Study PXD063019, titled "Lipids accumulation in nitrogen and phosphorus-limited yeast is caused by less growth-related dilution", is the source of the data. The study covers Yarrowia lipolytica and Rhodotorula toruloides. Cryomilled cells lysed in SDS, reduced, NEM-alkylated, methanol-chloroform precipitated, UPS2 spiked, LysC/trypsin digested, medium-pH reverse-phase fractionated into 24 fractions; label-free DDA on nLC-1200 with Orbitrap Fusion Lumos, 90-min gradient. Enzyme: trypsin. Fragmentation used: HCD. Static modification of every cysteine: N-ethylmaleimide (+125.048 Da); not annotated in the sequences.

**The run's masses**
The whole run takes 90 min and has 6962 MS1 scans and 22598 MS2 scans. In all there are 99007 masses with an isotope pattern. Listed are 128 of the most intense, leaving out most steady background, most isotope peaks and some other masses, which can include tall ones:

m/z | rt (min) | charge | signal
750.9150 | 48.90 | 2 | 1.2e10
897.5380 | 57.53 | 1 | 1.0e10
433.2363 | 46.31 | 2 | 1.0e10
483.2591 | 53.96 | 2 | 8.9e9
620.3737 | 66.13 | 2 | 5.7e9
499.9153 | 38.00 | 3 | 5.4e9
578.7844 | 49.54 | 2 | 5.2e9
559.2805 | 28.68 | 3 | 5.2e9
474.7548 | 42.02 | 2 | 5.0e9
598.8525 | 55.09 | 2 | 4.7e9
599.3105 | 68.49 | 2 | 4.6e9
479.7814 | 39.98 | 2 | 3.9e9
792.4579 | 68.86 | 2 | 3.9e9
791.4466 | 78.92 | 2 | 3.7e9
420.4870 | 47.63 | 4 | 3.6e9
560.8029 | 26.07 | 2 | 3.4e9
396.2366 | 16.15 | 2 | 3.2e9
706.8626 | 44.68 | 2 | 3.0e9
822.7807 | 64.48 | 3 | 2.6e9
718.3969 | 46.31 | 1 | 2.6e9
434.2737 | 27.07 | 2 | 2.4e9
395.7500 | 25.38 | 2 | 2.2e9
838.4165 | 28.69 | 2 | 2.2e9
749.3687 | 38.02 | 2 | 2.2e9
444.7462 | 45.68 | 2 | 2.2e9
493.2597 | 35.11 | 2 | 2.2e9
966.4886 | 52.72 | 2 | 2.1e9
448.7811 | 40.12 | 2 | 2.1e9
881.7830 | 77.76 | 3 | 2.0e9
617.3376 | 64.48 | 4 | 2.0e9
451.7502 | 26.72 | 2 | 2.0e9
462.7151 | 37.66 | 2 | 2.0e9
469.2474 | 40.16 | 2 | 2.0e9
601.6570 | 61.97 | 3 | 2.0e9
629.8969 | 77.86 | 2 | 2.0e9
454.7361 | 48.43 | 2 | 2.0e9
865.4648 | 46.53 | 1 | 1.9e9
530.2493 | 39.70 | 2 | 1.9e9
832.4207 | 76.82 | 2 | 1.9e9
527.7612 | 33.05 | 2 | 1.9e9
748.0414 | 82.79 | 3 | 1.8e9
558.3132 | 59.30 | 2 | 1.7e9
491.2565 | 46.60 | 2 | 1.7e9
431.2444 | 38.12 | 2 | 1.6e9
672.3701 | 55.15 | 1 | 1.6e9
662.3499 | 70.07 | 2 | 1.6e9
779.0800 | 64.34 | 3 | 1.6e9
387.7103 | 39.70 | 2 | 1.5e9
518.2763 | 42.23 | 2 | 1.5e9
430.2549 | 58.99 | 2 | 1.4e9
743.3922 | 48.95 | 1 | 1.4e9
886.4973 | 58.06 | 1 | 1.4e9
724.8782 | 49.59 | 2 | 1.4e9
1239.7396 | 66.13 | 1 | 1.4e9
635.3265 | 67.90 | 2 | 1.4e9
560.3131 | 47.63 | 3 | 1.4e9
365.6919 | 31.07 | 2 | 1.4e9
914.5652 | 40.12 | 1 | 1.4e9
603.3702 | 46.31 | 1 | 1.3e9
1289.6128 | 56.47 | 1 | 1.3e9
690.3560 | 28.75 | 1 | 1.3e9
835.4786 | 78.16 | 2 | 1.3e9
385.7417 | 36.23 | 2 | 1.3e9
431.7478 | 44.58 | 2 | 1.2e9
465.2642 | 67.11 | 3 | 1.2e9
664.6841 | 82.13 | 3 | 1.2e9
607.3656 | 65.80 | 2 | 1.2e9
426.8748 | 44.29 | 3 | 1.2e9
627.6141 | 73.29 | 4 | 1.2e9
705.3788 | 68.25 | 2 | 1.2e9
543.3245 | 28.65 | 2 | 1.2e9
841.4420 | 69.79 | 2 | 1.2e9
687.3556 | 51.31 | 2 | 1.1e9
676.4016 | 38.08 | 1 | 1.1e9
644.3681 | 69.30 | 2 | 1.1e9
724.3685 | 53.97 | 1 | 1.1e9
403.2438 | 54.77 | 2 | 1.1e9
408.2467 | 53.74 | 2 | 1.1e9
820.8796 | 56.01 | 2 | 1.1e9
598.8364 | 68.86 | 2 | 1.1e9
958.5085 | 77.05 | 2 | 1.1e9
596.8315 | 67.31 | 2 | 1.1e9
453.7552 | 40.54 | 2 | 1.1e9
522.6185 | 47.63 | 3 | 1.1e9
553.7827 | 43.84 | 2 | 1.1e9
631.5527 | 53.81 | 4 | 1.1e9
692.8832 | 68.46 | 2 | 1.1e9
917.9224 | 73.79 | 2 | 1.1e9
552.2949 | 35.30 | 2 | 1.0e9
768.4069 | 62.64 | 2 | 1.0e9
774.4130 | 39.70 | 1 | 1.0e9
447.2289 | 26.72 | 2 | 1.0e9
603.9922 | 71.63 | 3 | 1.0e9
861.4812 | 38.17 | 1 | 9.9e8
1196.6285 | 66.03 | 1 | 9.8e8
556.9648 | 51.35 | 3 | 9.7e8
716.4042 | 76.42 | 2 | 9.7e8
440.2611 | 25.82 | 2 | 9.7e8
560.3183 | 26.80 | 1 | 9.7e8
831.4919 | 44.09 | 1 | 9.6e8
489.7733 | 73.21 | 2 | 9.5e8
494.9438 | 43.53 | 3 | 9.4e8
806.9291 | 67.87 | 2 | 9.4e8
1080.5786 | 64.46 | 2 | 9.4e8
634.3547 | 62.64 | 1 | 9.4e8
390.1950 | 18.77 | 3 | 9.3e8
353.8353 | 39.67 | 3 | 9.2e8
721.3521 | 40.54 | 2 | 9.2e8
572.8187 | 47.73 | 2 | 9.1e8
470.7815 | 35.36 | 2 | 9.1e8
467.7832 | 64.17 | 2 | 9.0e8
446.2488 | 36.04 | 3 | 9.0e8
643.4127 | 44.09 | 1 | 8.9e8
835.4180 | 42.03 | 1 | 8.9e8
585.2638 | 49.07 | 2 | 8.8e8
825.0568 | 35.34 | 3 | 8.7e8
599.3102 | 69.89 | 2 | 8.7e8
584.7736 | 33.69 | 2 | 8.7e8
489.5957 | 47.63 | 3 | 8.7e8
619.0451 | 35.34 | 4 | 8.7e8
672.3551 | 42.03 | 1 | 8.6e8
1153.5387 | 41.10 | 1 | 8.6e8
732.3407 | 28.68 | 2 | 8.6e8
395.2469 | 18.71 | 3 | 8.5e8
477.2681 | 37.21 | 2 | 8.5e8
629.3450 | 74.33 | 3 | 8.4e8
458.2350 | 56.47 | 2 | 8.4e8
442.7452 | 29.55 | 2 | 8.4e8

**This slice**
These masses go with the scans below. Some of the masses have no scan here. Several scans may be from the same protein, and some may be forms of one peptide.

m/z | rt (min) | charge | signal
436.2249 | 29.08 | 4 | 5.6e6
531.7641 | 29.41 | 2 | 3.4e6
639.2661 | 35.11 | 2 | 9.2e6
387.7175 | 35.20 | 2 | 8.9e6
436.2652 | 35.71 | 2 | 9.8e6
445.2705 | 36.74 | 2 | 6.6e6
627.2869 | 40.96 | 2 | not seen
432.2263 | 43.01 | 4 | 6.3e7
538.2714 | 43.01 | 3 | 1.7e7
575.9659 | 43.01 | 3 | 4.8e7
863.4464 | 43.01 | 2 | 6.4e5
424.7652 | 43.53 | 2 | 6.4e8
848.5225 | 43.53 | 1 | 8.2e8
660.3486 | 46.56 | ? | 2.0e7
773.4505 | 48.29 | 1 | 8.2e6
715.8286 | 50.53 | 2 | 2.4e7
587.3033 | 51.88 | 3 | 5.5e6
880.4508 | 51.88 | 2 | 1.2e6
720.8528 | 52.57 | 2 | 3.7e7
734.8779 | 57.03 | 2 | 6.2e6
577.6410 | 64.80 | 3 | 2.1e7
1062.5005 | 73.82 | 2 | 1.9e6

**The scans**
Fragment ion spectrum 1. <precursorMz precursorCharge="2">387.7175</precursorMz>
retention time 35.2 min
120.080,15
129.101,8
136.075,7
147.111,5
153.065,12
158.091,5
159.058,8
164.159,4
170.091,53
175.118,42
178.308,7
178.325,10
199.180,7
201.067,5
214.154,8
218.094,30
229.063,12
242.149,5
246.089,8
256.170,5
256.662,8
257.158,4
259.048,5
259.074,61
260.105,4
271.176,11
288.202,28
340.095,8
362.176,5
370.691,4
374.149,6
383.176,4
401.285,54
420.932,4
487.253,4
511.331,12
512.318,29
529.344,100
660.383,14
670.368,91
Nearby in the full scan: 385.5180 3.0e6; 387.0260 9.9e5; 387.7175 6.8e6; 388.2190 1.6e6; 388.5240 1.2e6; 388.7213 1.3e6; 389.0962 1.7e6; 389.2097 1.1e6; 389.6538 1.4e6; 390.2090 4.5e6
Proposed peptide: NMGALLR (confidence 0.99)
From: Elongation factor Tu (FGENESH: predicted gene_8.421, A0A0K3CJK3)
Peak assignments: y1-NH3 (158.091), y1 (175.118), a2 (218.094), b2-NH3 (229.063), int GAL (242.149), b2 (246.089), y5-NH3++ (256.662), int MGA (260.105), y2-NH3 (271.176), y2 (288.202), b4 (374.149), y3 (401.285), y5-NH3 (512.318), y5 (529.344), y6 (660.383)

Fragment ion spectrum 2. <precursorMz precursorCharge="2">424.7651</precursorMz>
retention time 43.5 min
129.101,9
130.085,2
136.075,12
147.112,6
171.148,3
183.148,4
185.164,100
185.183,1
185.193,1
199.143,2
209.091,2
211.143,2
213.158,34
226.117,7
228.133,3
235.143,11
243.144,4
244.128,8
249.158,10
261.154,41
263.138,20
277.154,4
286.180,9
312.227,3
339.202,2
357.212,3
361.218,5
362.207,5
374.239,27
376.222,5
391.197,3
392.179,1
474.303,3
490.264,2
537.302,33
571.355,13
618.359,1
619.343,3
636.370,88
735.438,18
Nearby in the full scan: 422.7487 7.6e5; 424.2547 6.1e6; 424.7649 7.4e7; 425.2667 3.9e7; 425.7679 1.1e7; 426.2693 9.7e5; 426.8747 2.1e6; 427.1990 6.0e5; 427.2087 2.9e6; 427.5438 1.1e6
Proposed peptide: LVVYINK (confidence 0.99)
From: Elongation factor Tu (FGENESH: predicted gene_8.421, A0A0K3CJK3)
Peak assignments: y1-H2O (129.101), y1-NH3 (130.085), immonium Y (136.075), y1 (147.112), int VV-CO (171.148), a2 (185.164), int VV (199.143), b2 (213.158), int IN (228.133), int VY-CO (235.143), y2-H2O (243.144), y2-NH3 (244.128), int YI-CO (249.158), y2 (261.154), int VY (263.138), int YI (277.154), b3 (312.227), y3-NH3 (357.212), int VVY (362.207), y3 (374.239), int VYI (376.222), int YIN (391.197), int VYIN (490.264), y4 (537.302), y5-NH3 (619.343), y5 (636.370), y6 (735.438)

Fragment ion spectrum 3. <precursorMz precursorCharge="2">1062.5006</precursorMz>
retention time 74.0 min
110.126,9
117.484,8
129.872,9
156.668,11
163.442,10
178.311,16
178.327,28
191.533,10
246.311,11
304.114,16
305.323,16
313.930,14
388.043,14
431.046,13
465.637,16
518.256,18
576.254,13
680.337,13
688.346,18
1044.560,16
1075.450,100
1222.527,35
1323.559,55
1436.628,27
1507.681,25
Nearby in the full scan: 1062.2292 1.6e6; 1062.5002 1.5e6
Proposed peptide: TSDITVAITFPEGTDNADEK (confidence 0.90)
From: Elongation factor Tu (FGENESH: predicted gene_8.421, A0A0K3CJK3)
Peak assignments: b3 (304.114), b5 (518.256), y5 (576.254), b7 (688.346), y10 (1075.450), y11 (1222.527), y12 (1323.559), y13 (1436.628), y14 (1507.681)

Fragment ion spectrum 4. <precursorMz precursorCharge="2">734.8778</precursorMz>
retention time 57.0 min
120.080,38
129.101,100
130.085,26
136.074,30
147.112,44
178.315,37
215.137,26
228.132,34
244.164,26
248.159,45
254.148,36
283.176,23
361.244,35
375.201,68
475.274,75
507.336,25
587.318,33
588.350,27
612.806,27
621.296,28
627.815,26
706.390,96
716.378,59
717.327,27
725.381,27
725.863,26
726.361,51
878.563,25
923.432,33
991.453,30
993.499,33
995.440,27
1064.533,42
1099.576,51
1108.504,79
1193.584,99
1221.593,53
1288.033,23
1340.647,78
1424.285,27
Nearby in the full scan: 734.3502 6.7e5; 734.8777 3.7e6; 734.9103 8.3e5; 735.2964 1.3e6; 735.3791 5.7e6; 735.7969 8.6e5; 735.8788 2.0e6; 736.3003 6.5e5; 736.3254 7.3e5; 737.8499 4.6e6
Proposed peptide: KFEAQCYILTK (confidence 0.99)
From: Elongation factor Tu (FGENESH: predicted gene_8.421, A0A0K3CJK3)
Peak assignments: immonium F (120.080), y1-H2O (129.101), y1-NH3 (130.085), immonium Y (136.074), y1 (147.112), int LT (215.137), y2 (248.159), y3 (361.244), parent-H2O++ (725.863), parent-NH3++ (726.361), y7 (993.499), b7 (995.440), y8 (1064.533), b8 (1108.504), y9 (1193.584), b9 (1221.593), y10 (1340.647)

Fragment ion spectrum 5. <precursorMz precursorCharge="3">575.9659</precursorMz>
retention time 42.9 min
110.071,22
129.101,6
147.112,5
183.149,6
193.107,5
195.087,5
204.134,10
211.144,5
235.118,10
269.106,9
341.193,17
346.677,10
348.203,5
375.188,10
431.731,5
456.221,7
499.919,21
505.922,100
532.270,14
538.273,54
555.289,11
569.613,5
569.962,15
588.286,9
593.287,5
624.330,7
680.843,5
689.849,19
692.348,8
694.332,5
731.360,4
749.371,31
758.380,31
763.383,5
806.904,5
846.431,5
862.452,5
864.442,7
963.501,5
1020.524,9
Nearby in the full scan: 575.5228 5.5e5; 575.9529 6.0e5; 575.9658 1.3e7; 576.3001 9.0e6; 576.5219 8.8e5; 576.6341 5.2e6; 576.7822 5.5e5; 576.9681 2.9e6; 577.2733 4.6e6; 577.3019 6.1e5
Proposed peptide: LPHMNIGTIGHVDHGK (confidence 0.99)
From: Elongation factor Tu (FGENESH: predicted gene_8.421, A0A0K3CJK3)
Peak assignments: immonium H (110.071), y1-H2O (129.101), y1 (147.112), a2 (183.149), int GH (195.087), y2 (204.134), b2 (211.144), int PH (235.118), int HM (269.106), y3 (341.193), y6++ (346.677), b3 (348.203), y7++ (375.188), y8++ (431.731), y4 (456.221), y14+++ (505.922), y15+++ (538.273), y5 (555.289), parent-H2O+++ (569.962), b5 (593.287), y12++ (624.330), y13-H2O++ (680.843), y13++ (689.849), y6 (692.348), y7-H2O (731.360), y7 (749.371), y14++ (758.380), y15++ (806.904), b8-H2O (846.431), y8 (862.452), b8 (864.442), y9 (963.501), y10 (1020.524)

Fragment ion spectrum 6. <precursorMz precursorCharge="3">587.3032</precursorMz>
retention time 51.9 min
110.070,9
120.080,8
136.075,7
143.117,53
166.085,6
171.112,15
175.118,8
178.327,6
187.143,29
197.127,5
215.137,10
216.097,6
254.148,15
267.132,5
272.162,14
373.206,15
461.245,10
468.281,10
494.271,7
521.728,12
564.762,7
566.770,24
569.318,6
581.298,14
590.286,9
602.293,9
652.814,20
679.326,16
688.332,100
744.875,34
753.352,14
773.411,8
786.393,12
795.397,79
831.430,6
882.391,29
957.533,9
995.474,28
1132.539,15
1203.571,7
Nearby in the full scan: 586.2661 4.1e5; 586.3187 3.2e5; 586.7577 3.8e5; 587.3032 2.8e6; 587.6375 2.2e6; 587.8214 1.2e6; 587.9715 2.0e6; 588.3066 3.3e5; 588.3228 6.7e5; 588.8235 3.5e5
Proposed peptide: GITIATAHLEYETANR (confidence 0.99)
From: Elongation factor Tu (FGENESH: predicted gene_8.421, A0A0K3CJK3)
Peak assignments: immonium H (110.070), immonium Y (136.075), a2 (143.117), b2 (171.112), y1 (175.118), int IT-CO (187.143), int IT-H2O (197.127), int IT (215.137), b3-H2O (254.148), b3 (272.162), y4 (461.245), y9++ (566.770), parent-H2O+++ (581.298), y5 (590.286), y10++ (602.293), y11++ (652.814), y12-H2O++ (679.326), y12++ (688.332), y13++ (744.875), y6 (753.352), y14-H2O++ (786.393), y14++ (795.397), y7 (882.391), y8 (995.474), y9 (1132.539), y10 (1203.571)

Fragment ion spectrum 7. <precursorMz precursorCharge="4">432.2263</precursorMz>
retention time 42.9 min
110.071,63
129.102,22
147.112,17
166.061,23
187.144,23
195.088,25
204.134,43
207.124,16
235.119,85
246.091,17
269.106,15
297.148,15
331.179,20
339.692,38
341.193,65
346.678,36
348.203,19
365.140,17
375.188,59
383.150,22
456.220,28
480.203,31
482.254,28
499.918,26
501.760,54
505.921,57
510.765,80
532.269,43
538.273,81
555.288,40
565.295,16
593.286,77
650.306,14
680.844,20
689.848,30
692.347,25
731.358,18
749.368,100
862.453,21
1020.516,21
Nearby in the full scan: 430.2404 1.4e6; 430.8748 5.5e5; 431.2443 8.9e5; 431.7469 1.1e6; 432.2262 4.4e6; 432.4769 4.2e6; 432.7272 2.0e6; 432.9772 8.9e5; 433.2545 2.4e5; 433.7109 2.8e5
Same neutral mass as scan 5, in a different charge state and at about the same time. The peaks in common include scan 5's y6++, y7, y7++, y8, y10, y13++, y14+++ and y15+++.
Proposed peptide: LPHMNIGTIGHVDHGK (confidence 0.99)
From: Elongation factor Tu (FGENESH: predicted gene_8.421, A0A0K3CJK3)
Peak assignments: immonium H (110.071), y1-H2O (129.102), y1 (147.112), int GH (195.088), y2 (204.134), int PH-CO (207.124), int PH (235.119), int MN (246.091), int HM (269.106), b5++ (297.148), y3 (341.193), y6++ (346.678), b3 (348.203), y7++ (375.188), int HMN (383.150), y4 (456.220), int PHMN (480.203), y9++ (482.254), y10-H2O++ (501.760), y14+++ (505.921), y10++ (510.765), y15+++ (538.273), y5 (555.288), a5 (565.295), b5 (593.286), int PHMNIG (650.306), y13-H2O++ (680.844), y13++ (689.848), y6 (692.347), y7-H2O (731.358), y7 (749.368), y8 (862.453), y10 (1020.516)

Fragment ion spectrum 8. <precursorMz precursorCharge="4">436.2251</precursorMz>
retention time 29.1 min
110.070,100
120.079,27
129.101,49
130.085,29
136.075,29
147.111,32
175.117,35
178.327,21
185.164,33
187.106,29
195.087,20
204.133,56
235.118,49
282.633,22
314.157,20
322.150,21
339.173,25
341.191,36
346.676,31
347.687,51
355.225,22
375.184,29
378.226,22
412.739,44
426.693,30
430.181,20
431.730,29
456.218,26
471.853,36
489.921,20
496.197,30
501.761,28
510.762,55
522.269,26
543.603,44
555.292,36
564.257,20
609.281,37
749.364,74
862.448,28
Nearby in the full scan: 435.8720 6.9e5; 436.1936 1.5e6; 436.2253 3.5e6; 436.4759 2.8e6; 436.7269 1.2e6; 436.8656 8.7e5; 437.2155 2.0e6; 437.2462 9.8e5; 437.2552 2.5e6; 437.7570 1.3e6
Compared with scan 7, the neutral mass is about 16.00 Da heavier. Recurring here: scan 7's y2, y3, y4, y6++, y7, y7++, y8 and y10++. Moved by the same mass, divided by the ion's charge: that scan's b5 to 609.281, y15+++ to 543.603.
Proposed peptide: LPHM[+15.9949]NIGTIGHVDHGK (confidence 0.99)
From: Elongation factor Tu (FGENESH: predicted gene_8.421, A0A0K3CJK3)
Peak assignments: immonium H (110.070), y1-H2O (129.101), y1-NH3 (130.085), y1 (147.111), y2-NH3 (187.106), int GH (195.087), y2 (204.133), int PH (235.118), y3 (341.191), y6++ (346.676), y7++ (375.184), y8++ (431.730), y4 (456.218), int PHM[+15.9949]N (496.197), y10-H2O++ (501.761), y10++ (510.762), y15+++ (543.603), b5 (609.281), y7 (749.364), y8 (862.448)

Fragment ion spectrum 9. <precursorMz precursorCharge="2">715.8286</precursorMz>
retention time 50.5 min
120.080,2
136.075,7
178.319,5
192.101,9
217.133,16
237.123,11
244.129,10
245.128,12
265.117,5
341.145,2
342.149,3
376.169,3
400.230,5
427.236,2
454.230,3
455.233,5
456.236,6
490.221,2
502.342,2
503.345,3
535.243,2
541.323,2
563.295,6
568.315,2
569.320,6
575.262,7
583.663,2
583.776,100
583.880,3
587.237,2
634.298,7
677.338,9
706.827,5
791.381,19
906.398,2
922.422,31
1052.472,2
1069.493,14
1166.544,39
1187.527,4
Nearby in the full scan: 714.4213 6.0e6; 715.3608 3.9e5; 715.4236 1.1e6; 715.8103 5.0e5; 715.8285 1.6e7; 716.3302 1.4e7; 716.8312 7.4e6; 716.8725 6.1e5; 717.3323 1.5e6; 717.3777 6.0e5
Proposed peptide: YTPFMNNYRPQ (confidence 0.99)
From: Elongation factor Tu (FGENESH: predicted gene_8.421, A0A0K3CJK3)
Peak assignments: immonium F (120.080), immonium Y (136.075), int PF-CO (217.133), a2 (237.123), y2 (244.129), int PF (245.128), b2 (265.117), int PFM (376.169), y3 (400.230), y4 (563.295), y9-NH3++ (575.262), y9++ (583.776), y10++ (634.298), y5 (677.338), parent-H2O++ (706.827), y6 (791.381), y7 (922.422), y8-NH3 (1052.472), y8 (1069.493), y9 (1166.544), b9 (1187.527)

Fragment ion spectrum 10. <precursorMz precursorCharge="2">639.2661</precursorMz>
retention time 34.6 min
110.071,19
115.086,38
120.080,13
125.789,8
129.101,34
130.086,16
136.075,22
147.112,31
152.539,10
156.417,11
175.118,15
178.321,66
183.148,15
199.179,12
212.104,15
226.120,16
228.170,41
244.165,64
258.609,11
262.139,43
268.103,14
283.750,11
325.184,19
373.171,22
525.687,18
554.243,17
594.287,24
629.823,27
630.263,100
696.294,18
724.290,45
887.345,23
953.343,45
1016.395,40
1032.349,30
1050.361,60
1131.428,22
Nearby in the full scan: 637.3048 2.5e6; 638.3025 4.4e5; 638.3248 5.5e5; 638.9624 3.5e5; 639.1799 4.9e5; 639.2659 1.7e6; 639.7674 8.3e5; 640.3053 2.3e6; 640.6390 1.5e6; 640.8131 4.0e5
Proposed peptide: IPNPDYYEDK with an aluminium ion in place of three protons (+23.958 Da); the site is not settled (confidence 0.90)
From: Calnexin (FGENESH: predicted gene_1.472, A0A0K3CBU3)
Peak assignments: y1-H2O (129.101), y1-NH3 (130.086), immonium Y (136.075), y1 (147.112), a2 (183.148), int PN (212.104), y2 (262.139), b3 (325.184), y3-H2O (373.171), y8-NH3++ (525.687), y4 (554.243), parent-H2O++ (630.263), a6 (696.294), b6 (724.290), b7 (887.345), y7 (953.343), b8 (1016.395), y8-NH3 (1050.361), b9 (1131.428)

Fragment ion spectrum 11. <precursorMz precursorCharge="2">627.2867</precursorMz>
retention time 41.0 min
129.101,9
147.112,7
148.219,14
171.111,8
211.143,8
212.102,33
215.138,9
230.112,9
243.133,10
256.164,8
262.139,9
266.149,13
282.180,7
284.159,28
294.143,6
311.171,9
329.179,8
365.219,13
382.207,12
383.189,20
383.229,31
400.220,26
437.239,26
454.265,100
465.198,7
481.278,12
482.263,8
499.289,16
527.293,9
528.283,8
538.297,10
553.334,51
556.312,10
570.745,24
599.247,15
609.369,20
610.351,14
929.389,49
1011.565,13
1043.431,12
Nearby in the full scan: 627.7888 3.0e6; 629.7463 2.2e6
Against scan 10, the neutral mass is about 23.96 Da lighter. The peaks in common include scan 10's y1 and y2. Moved by the same mass: that scan's y7 to 929.389.
Proposed peptide: IPNPDYYEDK (confidence 0.99)
From: Calnexin (FGENESH: predicted gene_1.472, A0A0K3CBU3)
Peak assignments: y1-H2O (129.101), y1 (147.112), b2 (211.143), y2 (262.139), y7++ (465.198), y9++ (570.745), y7 (929.389), y8 (1043.431)

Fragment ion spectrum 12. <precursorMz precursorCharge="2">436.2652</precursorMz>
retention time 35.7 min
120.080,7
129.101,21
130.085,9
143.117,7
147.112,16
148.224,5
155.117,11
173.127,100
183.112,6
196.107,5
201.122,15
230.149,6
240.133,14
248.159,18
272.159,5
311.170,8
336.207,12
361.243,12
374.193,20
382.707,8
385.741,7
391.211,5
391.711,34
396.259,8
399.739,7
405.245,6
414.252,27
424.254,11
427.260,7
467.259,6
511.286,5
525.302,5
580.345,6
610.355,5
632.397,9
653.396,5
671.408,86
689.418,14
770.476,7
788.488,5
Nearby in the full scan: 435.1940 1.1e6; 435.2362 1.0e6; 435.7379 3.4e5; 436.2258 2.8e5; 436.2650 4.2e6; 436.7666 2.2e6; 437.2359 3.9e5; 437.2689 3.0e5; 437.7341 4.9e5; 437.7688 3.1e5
Proposed peptide: TVGT[-18.0106]GIITK (confidence 0.45); alternatively another sequence or form (confidence 0.55)
From: Elongation factor Tu (FGENESH: predicted gene_8.421, A0A0K3CJK3), if the peptide is right
Peak assignments: y1-H2O (129.101), y1-NH3 (130.085), y1 (147.112), a2 (173.127), b2-H2O (183.112), b2 (201.122), a3 (230.149), b3-H2O (240.133), y2 (248.159), int GT[-18.0106]GI (311.170), y7++ (336.207), y3 (361.243), y8++ (385.741), parent-H2O++ (427.260), b6 (511.286), y7-H2O (653.396), y7 (671.408), y8 (770.476)

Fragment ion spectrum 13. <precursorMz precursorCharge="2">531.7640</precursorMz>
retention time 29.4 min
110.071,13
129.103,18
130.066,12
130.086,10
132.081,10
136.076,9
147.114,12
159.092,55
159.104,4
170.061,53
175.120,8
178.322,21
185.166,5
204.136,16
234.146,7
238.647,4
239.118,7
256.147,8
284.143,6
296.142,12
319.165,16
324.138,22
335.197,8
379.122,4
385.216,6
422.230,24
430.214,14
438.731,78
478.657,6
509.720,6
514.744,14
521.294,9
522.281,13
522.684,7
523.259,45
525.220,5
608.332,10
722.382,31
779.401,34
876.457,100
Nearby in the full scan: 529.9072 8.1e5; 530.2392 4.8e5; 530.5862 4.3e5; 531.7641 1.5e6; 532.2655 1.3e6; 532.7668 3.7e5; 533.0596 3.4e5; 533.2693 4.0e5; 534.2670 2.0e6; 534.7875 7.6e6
Proposed peptide: WPGNSVSTSK (confidence 0.99)
From: Phospholipid-transporting ATPase (RHTO0S_14e04478g, A0A061BC33)
Peak assignments: y1-H2O (129.103), y1-NH3 (130.086), y1 (147.114), immonium W (159.092), y2 (234.146), a2 (256.147), b2 (284.143), y3 (335.197), y4 (422.230), y9-NH3++ (430.214), y9++ (438.731), y5 (521.294), parent-NH3++ (523.259), b5-NH3 (525.220), y6 (608.332), y7 (722.382), y8 (779.401), y9 (876.457)

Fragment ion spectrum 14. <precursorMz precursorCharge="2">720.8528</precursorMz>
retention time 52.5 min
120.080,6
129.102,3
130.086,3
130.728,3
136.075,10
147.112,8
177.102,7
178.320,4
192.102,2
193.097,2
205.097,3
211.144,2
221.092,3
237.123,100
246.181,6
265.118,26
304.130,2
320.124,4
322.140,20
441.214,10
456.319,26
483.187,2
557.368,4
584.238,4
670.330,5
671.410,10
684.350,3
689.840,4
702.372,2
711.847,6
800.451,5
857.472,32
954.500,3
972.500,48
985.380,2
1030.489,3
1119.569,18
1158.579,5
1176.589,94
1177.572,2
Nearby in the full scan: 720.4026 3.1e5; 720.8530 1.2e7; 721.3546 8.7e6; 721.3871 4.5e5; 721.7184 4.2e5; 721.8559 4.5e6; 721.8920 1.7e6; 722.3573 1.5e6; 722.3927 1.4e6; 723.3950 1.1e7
Proposed peptide: TYGFDGENTPIVK (confidence 0.99)
From: Elongation factor Tu (FGENESH: predicted gene_8.421, A0A0K3CJK3)
Peak assignments: immonium F (120.080), y1-H2O (129.102), y1-NH3 (130.086), immonium Y (136.075), y1 (147.112), int GF-CO (177.102), int YG-CO (193.097), int GF (205.097), int PI (211.144), int YG (221.092), a2 (237.123), y2 (246.181), b2 (265.118), b3-H2O (304.130), int GFD (320.124), b3 (322.140), y4 (456.319), int YGFD (483.187), y5 (557.368), b5 (584.238), y12++ (670.330), y6 (671.410), parent-H2O++ (711.847), y7 (800.451), y8 (857.472), y9 (972.500), y10 (1119.569), y11-H2O (1158.579), y11 (1176.589)

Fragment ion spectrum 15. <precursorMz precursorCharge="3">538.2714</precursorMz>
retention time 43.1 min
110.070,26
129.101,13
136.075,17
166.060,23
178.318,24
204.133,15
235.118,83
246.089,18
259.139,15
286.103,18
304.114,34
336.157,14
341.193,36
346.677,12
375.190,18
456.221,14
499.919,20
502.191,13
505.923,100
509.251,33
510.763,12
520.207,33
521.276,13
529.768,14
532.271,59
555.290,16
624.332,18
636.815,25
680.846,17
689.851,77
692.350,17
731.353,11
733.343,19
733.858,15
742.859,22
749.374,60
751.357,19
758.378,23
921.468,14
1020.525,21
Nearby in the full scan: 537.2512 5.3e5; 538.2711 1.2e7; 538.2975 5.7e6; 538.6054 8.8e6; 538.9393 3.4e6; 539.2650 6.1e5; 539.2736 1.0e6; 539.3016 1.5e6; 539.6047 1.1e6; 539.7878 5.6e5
Compared with scan 5, the neutral mass is about 113.08 Da lighter. The two peak together, so the shorter may have broken off the longer in the ion source. Shared peaks include that scan's y6++, y7, y7++, y10, y12++, y13++, y14++ and y14+++. Moved by the same mass: scan 5's b3 to 235.118 (b2 here), b8 to 751.357 (b7 here).
Proposed peptide: PHMNIGTIGHVDHGK (confidence 0.99)
From: Elongation factor Tu (FGENESH: predicted gene_8.421, A0A0K3CJK3)
Peak assignments: immonium H (110.070), y1-H2O (129.101), y2 (204.133), b2 (235.118), int MN (246.089), y3 (341.193), y6++ (346.677), y7++ (375.190), y4 (456.221), y14+++ (505.923), y10++ (510.763), b10++ (529.768), parent-H2O+++ (532.271), y5 (555.290), y12++ (624.332), b12++ (636.815), y13-H2O++ (680.846), y13++ (689.851), y6 (692.350), y7-H2O (731.353), b7-H2O (733.343), b14++ (733.858), y7 (749.374), b7 (751.357), y14++ (758.378), b9 (921.468), y10 (1020.525)

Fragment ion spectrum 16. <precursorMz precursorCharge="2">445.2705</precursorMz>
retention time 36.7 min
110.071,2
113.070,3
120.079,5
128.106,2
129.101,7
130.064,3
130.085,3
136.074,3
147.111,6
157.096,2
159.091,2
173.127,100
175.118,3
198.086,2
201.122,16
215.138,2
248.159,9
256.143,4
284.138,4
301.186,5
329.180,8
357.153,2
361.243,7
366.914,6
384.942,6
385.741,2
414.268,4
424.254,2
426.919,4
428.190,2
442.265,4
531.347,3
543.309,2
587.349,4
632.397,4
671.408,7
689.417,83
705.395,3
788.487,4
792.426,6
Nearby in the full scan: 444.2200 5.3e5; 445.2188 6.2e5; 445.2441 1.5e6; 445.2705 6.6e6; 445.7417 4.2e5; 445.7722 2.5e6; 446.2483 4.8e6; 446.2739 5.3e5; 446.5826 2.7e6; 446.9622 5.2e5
Proposed peptide: TVGTGIITK (confidence 0.99)
From: Elongation factor Tu (FGENESH: predicted gene_8.421, A0A0K3CJK3)
Peak assignments: y1-H2O (129.101), y1-NH3 (130.085), y1 (147.111), int VG (157.096), a2 (173.127), b2 (201.122), int IT (215.138), y2 (248.159), int GTGI (329.180), y3 (361.243), y8-H2O++ (385.741), y5 (531.347), y6 (632.397), y7-H2O (671.408), y7 (689.417), y8 (788.487)

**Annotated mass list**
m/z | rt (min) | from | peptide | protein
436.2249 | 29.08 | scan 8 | LPHM[+15.9949]NIGTIGHVDHGK | Elongation factor Tu (A0A0K3CJK3)
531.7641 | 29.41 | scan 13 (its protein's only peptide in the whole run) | WPGNSVSTSK | Phospholipid-transporting ATPase (A0A061BC33) (rests on one peptide)
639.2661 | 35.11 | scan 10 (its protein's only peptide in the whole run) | IPNPDYYEDK + an aluminium ion in place of three protons (+23.958 Da) (site open) | Calnexin (A0A0K3CBU3) (rests on one peptide)
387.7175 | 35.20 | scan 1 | NMGALLR | Elongation factor Tu (A0A0K3CJK3)
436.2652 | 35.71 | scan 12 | TVGT[-18.0106]GIITK (only a guess) | Elongation factor Tu (A0A0K3CJK3), if the peptide is right
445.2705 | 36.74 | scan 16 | TVGTGIITK | Elongation factor Tu (A0A0K3CJK3)
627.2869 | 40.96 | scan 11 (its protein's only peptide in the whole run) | IPNPDYYEDK | Calnexin (A0A0K3CBU3) (rests on one peptide)
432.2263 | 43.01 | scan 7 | LPHMNIGTIGHVDHGK | Elongation factor Tu (A0A0K3CJK3)
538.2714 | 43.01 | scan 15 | PHMNIGTIGHVDHGK | Elongation factor Tu (A0A0K3CJK3)
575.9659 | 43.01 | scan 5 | LPHMNIGTIGHVDHGK | Elongation factor Tu (A0A0K3CJK3)
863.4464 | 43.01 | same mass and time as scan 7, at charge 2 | LPHMNIGTIGHVDHGK | Elongation factor Tu (A0A0K3CJK3)
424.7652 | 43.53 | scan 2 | LVVYINK | Elongation factor Tu (A0A0K3CJK3)
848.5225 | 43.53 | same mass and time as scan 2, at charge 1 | LVVYINK | Elongation factor Tu (A0A0K3CJK3)
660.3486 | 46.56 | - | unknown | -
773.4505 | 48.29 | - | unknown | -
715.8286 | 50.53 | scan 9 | YTPFMNNYRPQ | Elongation factor Tu (A0A0K3CJK3)
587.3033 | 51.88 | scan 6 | GITIATAHLEYETANR | Elongation factor Tu (A0A0K3CJK3)
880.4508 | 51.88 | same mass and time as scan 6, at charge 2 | GITIATAHLEYETANR | Elongation factor Tu (A0A0K3CJK3)
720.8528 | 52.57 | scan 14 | TYGFDGENTPIVK | Elongation factor Tu (A0A0K3CJK3)
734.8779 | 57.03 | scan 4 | KFEAQCYILTK | Elongation factor Tu (A0A0K3CJK3)
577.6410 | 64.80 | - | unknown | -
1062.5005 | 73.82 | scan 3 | TSDITVAITFPEGTDNADEK | Elongation factor Tu (A0A0K3CJK3)

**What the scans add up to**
- Scans 1, 2, 3, 4, 5, 6, 7, 8, 9, 14, 15 and 16: 10 peptides of Elongation factor Tu (FGENESH: predicted gene_8.421, A0A0K3CJK3). These scans cover residues 72-87, 123-138, 194-200, 223-235, 339-345, 369-379, 385-395, 400-419 and 453-461 of its 464 residues. Scan 12 may belong here too.